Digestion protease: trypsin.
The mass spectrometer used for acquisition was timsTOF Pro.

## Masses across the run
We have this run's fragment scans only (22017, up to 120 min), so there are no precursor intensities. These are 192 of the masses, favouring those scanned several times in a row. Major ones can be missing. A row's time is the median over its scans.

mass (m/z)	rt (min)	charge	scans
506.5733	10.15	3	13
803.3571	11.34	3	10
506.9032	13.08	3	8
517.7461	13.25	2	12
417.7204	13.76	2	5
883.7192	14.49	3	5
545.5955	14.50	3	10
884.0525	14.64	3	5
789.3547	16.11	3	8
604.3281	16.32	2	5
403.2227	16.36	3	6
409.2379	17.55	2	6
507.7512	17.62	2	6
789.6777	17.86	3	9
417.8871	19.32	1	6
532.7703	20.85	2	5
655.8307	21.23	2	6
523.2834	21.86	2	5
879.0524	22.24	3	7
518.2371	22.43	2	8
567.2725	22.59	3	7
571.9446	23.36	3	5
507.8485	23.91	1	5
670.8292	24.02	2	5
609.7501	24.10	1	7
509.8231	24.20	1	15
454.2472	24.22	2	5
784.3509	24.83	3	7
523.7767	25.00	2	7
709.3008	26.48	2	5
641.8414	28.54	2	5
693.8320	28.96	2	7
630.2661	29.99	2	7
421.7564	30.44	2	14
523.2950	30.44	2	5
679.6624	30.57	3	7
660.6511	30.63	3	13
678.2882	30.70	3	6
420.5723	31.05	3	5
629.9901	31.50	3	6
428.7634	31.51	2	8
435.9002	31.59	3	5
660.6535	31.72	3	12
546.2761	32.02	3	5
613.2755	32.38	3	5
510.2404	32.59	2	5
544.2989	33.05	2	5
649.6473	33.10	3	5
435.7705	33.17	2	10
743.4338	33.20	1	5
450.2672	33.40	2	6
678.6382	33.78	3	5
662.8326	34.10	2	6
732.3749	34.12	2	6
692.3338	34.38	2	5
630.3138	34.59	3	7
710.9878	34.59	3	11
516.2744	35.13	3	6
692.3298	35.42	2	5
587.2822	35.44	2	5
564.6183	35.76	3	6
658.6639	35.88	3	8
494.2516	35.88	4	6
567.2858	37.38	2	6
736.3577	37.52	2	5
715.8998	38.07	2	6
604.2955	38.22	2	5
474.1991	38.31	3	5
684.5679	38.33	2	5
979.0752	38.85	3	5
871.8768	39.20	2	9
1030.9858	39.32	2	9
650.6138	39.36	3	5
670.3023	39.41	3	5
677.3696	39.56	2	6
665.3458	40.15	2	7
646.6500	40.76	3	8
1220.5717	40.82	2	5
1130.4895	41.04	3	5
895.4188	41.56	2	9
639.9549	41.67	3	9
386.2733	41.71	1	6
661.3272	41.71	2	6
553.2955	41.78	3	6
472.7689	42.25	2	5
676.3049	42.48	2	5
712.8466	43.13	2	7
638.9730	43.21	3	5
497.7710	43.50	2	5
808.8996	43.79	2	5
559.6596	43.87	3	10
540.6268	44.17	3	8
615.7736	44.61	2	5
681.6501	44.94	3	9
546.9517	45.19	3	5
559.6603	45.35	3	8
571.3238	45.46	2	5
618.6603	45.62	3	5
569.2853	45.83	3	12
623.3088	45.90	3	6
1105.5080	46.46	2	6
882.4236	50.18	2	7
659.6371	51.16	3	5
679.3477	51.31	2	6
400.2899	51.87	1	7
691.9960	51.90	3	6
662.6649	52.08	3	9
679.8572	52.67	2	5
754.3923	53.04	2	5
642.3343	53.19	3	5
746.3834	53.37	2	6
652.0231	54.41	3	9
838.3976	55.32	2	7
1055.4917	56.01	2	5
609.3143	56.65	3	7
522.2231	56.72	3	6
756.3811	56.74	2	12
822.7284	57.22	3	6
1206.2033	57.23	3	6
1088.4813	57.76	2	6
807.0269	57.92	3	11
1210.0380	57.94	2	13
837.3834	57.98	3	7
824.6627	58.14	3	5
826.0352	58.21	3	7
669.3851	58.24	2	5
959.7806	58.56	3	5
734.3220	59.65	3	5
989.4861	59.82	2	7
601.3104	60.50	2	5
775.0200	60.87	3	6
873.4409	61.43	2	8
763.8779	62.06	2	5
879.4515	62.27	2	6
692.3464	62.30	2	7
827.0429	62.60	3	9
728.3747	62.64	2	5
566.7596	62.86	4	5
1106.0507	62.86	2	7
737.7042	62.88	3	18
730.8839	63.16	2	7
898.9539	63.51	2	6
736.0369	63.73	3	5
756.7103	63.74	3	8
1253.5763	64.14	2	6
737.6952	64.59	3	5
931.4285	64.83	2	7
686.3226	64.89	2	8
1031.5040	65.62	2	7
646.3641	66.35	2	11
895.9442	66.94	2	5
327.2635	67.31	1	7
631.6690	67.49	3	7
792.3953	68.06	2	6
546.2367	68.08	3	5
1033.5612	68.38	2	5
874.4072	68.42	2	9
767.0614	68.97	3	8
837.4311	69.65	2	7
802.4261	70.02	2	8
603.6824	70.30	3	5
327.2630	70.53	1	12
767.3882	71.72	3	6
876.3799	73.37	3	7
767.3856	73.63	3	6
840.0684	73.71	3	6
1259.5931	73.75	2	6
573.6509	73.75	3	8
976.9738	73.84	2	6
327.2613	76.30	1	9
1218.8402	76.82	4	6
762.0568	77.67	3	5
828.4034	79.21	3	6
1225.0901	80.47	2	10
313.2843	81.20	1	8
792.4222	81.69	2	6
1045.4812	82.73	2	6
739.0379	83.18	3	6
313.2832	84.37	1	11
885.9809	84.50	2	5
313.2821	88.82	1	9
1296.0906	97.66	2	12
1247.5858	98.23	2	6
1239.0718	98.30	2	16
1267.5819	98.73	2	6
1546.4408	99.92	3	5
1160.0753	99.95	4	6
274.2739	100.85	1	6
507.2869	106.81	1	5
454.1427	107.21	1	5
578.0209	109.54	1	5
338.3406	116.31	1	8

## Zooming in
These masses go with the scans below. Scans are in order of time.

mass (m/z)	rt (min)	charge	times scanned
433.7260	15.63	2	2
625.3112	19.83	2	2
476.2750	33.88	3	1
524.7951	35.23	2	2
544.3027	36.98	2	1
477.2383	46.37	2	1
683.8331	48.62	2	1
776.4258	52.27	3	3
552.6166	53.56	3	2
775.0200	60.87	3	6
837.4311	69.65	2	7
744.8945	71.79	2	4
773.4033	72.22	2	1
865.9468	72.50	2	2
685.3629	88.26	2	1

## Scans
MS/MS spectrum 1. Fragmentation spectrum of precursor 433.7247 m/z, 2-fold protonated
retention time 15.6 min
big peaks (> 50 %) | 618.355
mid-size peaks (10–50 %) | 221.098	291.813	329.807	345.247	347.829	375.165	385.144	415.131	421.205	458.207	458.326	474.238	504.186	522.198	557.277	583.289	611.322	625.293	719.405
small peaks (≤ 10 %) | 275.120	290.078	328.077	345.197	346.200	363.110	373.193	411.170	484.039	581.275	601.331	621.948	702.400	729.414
Candidate: M[+15.9949]TC[+57.0215]IVVK
Confidence: firm, 98%
Peaks accounted for: a2 221.10, y3 345.25, int(TC[+57.0215]I) 375.17, y4 458.33, b4-H2O 504.19, b4 522.20, y5-NH3 601.33, y5 618.36, y6 719.41

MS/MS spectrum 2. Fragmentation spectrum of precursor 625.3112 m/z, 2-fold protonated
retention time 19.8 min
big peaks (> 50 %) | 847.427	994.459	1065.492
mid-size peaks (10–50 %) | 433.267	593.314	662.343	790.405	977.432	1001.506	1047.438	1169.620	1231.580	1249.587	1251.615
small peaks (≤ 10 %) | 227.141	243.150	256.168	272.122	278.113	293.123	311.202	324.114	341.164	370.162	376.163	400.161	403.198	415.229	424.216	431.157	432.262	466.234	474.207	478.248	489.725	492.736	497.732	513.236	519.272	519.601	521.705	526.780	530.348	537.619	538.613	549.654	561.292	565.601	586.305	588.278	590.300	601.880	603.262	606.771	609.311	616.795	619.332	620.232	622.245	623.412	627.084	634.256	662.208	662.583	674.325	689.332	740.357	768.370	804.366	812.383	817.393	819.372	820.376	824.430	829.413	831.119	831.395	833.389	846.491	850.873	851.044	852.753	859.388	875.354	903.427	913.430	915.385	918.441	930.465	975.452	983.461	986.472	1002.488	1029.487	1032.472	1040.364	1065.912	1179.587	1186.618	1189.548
Candidate: AIAM[+15.9949]GQTEGLSR
Confidence: firm, 99%
Peaks accounted for: b3 256.17, b4 403.20, y4-NH3 415.23, y8 2+ 424.22, y4 432.26, y9 2+ 497.73, y5 561.29, b6 588.28, precursor-CH4SO 2+ 593.31, precursor-NH3 2+ 616.80, y6 662.34, b7 689.33, y7 790.41, y8-H2O 829.41, y8 847.43, y9-CH4SO 930.47, y9-NH3 977.43, y9 994.46, y10 1065.49

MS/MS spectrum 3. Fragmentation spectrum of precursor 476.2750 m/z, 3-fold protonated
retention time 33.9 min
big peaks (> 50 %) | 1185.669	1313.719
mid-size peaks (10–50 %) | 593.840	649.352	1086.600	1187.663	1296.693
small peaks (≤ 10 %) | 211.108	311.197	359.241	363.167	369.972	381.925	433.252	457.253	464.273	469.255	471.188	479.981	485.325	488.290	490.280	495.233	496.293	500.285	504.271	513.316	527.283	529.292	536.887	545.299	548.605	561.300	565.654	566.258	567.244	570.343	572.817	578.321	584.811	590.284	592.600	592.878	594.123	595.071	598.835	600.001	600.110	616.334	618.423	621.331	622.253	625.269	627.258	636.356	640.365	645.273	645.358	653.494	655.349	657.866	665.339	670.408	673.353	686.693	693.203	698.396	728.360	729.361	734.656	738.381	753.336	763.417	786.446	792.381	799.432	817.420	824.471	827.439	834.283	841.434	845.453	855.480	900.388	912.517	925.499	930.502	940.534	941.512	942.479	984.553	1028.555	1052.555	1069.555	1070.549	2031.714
Candidate: IQVSGRLGGAEIAR
Confidence: firm, 98%
Peaks accounted for: y3 359.24, y4 488.29, y10 2+ 500.29, y6 616.33, y7-H2O 655.35, y7 673.35, y8 786.45, y11-NH3 1069.56, y11 1086.60, y12 1185.67, y13-NH3 1296.69, y13 1313.72

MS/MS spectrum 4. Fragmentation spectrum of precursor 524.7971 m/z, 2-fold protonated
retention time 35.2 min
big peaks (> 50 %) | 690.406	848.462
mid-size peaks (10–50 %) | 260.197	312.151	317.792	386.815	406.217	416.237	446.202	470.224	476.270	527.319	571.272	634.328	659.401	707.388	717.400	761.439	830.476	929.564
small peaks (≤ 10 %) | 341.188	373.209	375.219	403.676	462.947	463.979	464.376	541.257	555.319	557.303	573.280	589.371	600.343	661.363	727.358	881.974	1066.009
Candidate: TVSATLTDIK
Confidence: firm, 99%
Peaks accounted for: y2 260.20, b4-H2O 341.19, int(SATL) 373.21, y3 375.22, y4 476.27, b6-H2O 555.32, y6 690.41, y7 761.44, y8-H2O 830.48, y8 848.46

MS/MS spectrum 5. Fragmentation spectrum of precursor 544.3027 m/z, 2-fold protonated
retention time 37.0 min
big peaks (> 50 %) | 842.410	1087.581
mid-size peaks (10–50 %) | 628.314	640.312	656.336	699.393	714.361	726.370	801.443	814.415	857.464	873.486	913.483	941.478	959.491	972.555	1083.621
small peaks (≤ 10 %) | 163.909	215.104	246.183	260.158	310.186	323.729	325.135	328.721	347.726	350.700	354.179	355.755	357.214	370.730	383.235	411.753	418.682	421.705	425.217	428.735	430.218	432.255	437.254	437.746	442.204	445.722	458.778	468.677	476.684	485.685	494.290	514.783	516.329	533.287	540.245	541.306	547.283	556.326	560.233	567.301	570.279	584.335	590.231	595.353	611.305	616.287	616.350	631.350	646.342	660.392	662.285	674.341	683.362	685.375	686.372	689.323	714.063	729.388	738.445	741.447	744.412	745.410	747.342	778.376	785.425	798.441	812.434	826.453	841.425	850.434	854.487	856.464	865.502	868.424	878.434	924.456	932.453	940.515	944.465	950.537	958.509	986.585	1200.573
Candidate: DVAVRDWVK
Confidence: firm, 99%
Peaks accounted for: b2 215.10, y2 246.18, b7 2+ 421.71, y7-NH3 2+ 428.74, y3 432.26, y7 2+ 437.25, b5 541.31, y4 547.28, b6 656.34, y5-H2O 685.38, y5-NH3 686.37, y6-NH3 785.43, a7 814.42, b7 842.41, y7-NH3 856.46, y7 873.49, a8 913.48, b8-NH3 924.46, b8 941.48, y8 972.56, precursor 1087.58

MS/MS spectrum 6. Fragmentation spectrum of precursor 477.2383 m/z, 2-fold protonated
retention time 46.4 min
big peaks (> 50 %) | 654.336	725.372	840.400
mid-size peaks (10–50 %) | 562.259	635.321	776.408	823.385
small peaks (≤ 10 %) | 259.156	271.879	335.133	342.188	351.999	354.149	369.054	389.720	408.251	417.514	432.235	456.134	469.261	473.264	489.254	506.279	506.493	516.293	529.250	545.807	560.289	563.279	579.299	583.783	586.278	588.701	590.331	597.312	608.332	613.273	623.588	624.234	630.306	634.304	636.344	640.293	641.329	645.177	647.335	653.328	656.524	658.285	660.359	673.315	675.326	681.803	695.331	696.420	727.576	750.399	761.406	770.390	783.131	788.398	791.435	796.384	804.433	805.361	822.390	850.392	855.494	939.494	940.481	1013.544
Candidate: LDAGQRFF
Confidence: firm, 99%
Peaks accounted for: int(GQR) 342.19, int(QRF) 432.24, y3 469.26, int(GQRF) 489.25, y4-H2O 579.30, y4 597.31, b6 641.33, y5 654.34, y6 725.37, b7-H2O 770.39, b7 788.40, y7-H2O 822.39, y7-NH3 823.39, y7 840.40

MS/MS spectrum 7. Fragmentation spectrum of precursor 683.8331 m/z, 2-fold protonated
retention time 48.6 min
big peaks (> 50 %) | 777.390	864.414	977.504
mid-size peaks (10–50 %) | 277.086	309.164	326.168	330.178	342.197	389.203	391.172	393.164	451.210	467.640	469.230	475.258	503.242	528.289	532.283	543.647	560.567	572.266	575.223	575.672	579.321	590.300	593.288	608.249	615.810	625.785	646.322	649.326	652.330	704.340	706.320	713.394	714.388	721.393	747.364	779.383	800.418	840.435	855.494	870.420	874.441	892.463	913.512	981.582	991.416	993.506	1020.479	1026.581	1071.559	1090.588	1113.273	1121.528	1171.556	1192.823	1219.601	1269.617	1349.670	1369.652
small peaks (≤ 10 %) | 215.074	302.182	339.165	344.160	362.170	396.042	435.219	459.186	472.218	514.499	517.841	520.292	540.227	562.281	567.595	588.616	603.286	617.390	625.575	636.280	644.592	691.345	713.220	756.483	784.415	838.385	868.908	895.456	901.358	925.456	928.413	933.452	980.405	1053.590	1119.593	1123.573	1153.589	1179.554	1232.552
Candidate: M[+15.9949]ELLSGAEM[+15.9949]VVR
Confidence: firm, 99%
Peaks accounted for: b2 277.09, b3-CH4SO 326.17, a3 362.17, y7 2+ 389.20, y4 520.29, b5-H2O 572.27, y5 649.33, y7-CH4SO 713.39, y7 777.39, y8-CH4SO 800.42, y8 864.41, y9-CH4SO 913.51, y9 977.50, y10 1090.59

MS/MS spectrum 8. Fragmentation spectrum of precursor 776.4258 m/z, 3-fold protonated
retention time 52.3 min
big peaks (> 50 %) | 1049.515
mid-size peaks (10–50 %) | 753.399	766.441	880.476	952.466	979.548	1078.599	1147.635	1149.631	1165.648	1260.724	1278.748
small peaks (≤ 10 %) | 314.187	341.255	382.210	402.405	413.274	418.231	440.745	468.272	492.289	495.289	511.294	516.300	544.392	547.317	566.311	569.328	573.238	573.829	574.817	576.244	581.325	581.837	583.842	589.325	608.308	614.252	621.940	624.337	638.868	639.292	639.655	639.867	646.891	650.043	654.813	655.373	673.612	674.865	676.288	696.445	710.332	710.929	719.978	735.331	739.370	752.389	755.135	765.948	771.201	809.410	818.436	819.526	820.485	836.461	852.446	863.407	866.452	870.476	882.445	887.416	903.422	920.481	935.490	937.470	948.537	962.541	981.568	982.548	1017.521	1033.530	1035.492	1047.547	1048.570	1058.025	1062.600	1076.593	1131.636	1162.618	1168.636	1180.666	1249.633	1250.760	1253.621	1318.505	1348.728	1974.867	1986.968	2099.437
Candidate: LVKPAEQNVVSIPAEYNTVQK
Confidence: firm, 99%
Peaks accounted for: b3 341.26, b8 2+ 440.75, b11-NH3 2+ 574.82, y5 589.33, b12 2+ 639.87, y12 2+ 674.87, int(PAEYNT) 676.29, y6 752.39, b7 766.44, y7-H2O 863.41, b8 880.48, y8 952.47, b9-NH3 962.54, b9 979.55, y9 1049.52, b10 1078.60, b11-H2O 1147.64, y10 1162.62, b11 1165.65, y11 1249.63, b12-H2O 1260.72, b12 1278.75, y18 1986.97

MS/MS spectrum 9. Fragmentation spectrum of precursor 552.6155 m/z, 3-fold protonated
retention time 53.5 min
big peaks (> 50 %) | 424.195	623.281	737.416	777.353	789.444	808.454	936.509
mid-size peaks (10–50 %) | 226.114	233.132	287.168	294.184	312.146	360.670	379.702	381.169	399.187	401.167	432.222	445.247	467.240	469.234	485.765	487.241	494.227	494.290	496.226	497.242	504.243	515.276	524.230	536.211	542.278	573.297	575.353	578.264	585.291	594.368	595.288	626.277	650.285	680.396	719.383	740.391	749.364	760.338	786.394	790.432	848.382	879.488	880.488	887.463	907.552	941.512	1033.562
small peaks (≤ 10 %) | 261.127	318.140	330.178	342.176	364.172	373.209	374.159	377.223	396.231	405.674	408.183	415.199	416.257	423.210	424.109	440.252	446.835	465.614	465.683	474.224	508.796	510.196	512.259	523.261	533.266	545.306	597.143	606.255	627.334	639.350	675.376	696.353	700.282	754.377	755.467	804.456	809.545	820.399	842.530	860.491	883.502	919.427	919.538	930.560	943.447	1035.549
Candidate: M[+15.9949]IYAQPGAAGSVVTFK
Confidence: firm, 99%
Peaks accounted for: a2 233.13, b2 261.13, y2 294.18, y3-H2O 377.22, b3 424.20, y9 2+ 440.25, y4 494.29, y5-H2O 575.35, a5 595.29, b5-NH3 606.26, b5 623.28, y6 680.40, y7 737.42, a7 749.36, b7-NH3 760.34, b7 777.35, y8-H2O 790.43, y8 808.45, a8 820.40, b8 848.38, y9 879.49, b9 919.43, y10 936.51, y11 1033.56

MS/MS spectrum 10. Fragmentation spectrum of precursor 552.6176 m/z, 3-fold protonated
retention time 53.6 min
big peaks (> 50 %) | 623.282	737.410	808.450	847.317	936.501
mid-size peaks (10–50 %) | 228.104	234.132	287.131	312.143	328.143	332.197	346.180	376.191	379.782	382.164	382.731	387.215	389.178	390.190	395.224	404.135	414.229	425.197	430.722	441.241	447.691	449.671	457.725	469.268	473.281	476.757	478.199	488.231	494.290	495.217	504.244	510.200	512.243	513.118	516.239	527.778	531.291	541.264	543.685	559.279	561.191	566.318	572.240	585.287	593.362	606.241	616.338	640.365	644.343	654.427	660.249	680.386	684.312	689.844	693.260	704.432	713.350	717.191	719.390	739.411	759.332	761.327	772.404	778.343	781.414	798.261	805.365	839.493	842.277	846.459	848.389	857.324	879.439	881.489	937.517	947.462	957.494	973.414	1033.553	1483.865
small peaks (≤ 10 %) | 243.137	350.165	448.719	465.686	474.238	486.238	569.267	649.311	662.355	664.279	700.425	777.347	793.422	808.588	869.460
Same precursor as scan 9 and at about the same time. The peaks in common include that scan's b7, b8, y4, y6, y7, y8, y10 and y11.
Candidate: M[+15.9949]IYAQPGAAGSVVTFK
Confidence: firm, 99%
Peaks accounted for: int(AAGS) 287.13, y3 395.22, y4 494.29, b4 495.22, b5-CH4SO 559.28, y5 593.36, b5-NH3 606.24, b5 623.28, y6 680.39, y14-NH3 2+ 689.84, b7-CH4SO 713.35, y7-H2O 719.39, y7 737.41, b7-H2O 759.33, b7 777.35, y8 808.45, b8 848.39, y10 936.50, y11 1033.55

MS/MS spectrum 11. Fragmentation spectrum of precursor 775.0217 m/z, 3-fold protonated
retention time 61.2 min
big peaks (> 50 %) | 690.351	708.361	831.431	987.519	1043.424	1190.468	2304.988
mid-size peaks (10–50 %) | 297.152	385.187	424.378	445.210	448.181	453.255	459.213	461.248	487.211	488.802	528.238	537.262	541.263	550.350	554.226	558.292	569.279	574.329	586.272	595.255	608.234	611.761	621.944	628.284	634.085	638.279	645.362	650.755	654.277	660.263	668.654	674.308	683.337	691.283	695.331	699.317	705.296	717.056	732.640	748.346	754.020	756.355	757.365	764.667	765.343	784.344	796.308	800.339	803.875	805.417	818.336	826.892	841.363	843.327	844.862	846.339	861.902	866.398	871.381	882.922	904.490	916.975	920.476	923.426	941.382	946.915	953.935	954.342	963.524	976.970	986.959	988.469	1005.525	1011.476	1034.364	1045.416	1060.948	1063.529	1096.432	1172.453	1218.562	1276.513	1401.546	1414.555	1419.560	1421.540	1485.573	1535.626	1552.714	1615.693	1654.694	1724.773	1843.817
Candidate: EQHVTIPVTQM[+15.9949]GDDFFEEGK
Confidence: good, 90%
Peaks accounted for: b10-H2O 2+ 558.29, y11-H2O 2+ 650.76, b6-H2O 690.35, b6 708.36, y6 756.36, b14 2+ 784.34, b7 805.42, y7 871.38, b8 904.49, b17-H2O 2+ 986.96, b9-H2O 987.52, b9 1005.53, y9 1043.42, y10-H2O 1172.45, y10 1190.47, y12-H2O 1401.55, y12 1419.56, y14 1615.69, b16-H2O 1843.82

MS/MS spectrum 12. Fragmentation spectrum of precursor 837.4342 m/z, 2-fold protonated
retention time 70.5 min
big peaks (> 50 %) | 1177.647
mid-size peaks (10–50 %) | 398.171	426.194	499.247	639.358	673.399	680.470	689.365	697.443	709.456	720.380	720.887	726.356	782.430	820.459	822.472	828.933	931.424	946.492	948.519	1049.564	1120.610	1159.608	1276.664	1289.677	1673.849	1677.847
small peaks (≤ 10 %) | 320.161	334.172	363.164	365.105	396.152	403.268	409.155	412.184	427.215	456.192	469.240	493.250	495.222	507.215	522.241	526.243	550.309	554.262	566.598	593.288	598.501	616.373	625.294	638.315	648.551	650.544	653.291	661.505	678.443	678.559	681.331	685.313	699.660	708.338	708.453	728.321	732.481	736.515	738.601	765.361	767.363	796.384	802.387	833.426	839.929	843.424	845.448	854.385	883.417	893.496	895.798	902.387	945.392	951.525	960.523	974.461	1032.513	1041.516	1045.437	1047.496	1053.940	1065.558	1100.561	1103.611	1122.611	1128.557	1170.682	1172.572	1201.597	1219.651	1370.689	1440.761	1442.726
Candidate: YAYVGATGAFGTVLAGR
Confidence: firm, 99%
Peaks accounted for: int(YVG) 320.16, int(AYV) 334.17, b3 398.17, b5 554.26, y6 616.37, b6 625.29, y7 673.40, b7-H2O 708.34, y15 2+ 720.38, b7 726.36, b8-H2O 765.36, y8 820.46, precursor-NH3 2+ 828.93, y10 948.52, y11 1049.56, y12 1120.61, y13-H2O 1159.61, y13 1177.65, b15 1442.73, precursor 1673.85

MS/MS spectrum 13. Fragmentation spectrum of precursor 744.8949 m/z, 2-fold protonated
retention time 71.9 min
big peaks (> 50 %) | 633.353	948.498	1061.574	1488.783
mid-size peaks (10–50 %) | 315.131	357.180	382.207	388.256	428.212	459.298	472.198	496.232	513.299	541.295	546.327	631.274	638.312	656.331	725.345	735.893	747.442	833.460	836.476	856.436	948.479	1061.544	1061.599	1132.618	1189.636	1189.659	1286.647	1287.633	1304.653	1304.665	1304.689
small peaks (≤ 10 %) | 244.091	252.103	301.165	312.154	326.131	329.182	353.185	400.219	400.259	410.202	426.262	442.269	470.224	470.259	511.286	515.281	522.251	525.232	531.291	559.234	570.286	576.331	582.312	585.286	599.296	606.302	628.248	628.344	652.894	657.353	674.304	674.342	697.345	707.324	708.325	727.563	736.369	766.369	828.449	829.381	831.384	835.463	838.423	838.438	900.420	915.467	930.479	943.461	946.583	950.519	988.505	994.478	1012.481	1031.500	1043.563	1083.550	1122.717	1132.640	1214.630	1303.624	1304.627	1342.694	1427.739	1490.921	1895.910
Candidate: ALDGALDSISSALQK
Confidence: firm, 99%
Peaks accounted for: int(DGA) 244.09, a4 329.18, b4 357.18, y3 388.26, a5 400.22, b5-H2O 410.20, b5 428.21, y4-NH3 442.27, y4 459.30, a6 513.30, y10 2+ 531.29, b6 541.30, y5 546.33, y6 633.35, b7-H2O 638.31, b7 656.33, b8-H2O 725.35, precursor-H2O 2+ 735.89, a9 828.45, y8 833.46, b9-H2O 838.44, b9 856.44, y9-H2O 930.48, b10 943.46, y9 948.50, b11-H2O 1012.48, y10-H2O 1043.56, y10 1061.57, b12-H2O 1083.55, y11 1132.62, y12 1189.64, b13 1214.63, y13-H2O 1286.65, y13-NH3 1287.63, y13 1304.67, b14 1342.69, precursor 1488.78

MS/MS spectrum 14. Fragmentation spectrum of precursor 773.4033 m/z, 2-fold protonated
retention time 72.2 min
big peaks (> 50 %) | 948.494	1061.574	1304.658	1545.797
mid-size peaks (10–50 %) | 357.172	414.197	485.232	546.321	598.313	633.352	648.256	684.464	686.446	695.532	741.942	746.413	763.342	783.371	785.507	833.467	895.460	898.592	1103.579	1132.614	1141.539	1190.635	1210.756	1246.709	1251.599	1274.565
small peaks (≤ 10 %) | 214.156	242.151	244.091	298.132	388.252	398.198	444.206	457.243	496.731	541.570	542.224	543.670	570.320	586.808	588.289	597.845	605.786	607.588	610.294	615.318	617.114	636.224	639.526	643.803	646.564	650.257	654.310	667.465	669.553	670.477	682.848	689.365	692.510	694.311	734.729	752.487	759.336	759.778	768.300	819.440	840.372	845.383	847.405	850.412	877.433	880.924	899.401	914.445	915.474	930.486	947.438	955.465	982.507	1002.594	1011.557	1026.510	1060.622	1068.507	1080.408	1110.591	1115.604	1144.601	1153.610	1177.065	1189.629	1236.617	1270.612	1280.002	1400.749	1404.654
Against scan 13, the neutral mass is about 57.02 Da heavier. Recurring here: that scan's y5, y6, y8, y9, y10, y11, y12 and y13. Moved by the same mass: scan 13's b4 to 414.20, b5 to 485.23, b6 to 598.31.
Candidate: [+57.0215]-ALDGALDSISSALQK
Confidence: fair, 75%
Peaks accounted for: a2 214.16, b2 242.15, int(DGA) 244.09, b3 357.17, y3 388.25, b4 414.20, b5 485.23, y5 546.32, a6 570.32, y12-NH3 2+ 586.81, b6 598.31, y6 633.35, y8 833.47, y9-H2O 930.49, y9 948.49, y10 1061.57, y11 1132.61, y12 1189.63, y13 1304.66, precursor 1545.80

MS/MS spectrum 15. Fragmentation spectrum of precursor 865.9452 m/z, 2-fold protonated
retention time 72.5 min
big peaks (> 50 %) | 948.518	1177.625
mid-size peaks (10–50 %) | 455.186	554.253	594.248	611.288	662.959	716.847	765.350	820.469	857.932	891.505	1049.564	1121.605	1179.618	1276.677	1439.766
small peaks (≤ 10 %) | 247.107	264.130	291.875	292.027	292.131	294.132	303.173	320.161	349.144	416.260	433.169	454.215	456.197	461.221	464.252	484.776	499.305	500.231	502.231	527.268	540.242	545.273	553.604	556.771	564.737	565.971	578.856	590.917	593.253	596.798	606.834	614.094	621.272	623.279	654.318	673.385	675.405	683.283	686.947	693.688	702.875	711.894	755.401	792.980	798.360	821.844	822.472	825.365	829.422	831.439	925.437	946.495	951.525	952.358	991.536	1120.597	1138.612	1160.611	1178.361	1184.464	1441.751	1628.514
Against scan 12, the neutral mass is about 57.02 Da heavier. Shared peaks include scan 12's y7, y8, y10, y11, y12 and y13. Moved by the same mass: scan 12's b3 to 455.19, b5 to 611.29.
Candidate: [+57.0215]-YAYVGATGAFGTVLAGR
Confidence: fair, 70%
Peaks accounted for: a2 264.13, b2 292.13, y3 303.17, int(YVG) 320.16, y4 416.26, b3 455.19, b4 554.25, b5 611.29, y7 673.39, b7-H2O 765.35, y8 820.47, y9 891.51, y10 948.52, y11 1049.56, y12 1120.60, y13-NH3 1160.61, y13 1177.63, y14 1276.68, y15 1439.77

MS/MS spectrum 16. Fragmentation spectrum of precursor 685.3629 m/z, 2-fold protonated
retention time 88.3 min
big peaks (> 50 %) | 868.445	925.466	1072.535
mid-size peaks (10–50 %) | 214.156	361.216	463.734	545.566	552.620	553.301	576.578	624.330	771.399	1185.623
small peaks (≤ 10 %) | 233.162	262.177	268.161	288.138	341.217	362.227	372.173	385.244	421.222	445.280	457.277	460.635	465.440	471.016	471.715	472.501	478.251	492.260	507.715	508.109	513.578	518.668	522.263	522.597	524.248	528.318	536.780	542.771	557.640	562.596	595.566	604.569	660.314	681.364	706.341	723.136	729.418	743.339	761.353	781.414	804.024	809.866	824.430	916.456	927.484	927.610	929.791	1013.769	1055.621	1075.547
Candidate: ALLFGPFAGFTTK
Confidence: good, 90%
Peaks accounted for: b4 445.28, y10 2+ 536.78, y5 553.30, y6 624.33, y7 771.40, y8 868.45, y9 925.47, y10 1072.54, y11 1185.62

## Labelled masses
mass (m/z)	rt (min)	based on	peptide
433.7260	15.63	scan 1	M[+15.9949]TC[+57.0215]IVVK
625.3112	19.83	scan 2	AIAM[+15.9949]GQTEGLSR
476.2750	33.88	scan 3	IQVSGRLGGAEIAR
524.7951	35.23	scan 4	TVSATLTDIK
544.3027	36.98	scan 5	DVAVRDWVK
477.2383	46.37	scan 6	LDAGQRFF
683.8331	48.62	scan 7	M[+15.9949]ELLSGAEM[+15.9949]VVR
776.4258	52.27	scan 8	LVKPAEQNVVSIPAEYNTVQK
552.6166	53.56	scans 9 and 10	M[+15.9949]IYAQPGAAGSVVTFK
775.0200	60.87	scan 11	EQHVTIPVTQM[+15.9949]GDDFFEEGK
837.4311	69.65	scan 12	YAYVGATGAFGTVLAGR
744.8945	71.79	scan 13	ALDGALDSISSALQK
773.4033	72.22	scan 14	[+57.0215]-ALDGALDSISSALQK (uncertain)
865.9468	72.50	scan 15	[+57.0215]-YAYVGATGAFGTVLAGR (uncertain)
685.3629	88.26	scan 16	ALLFGPFAGFTTK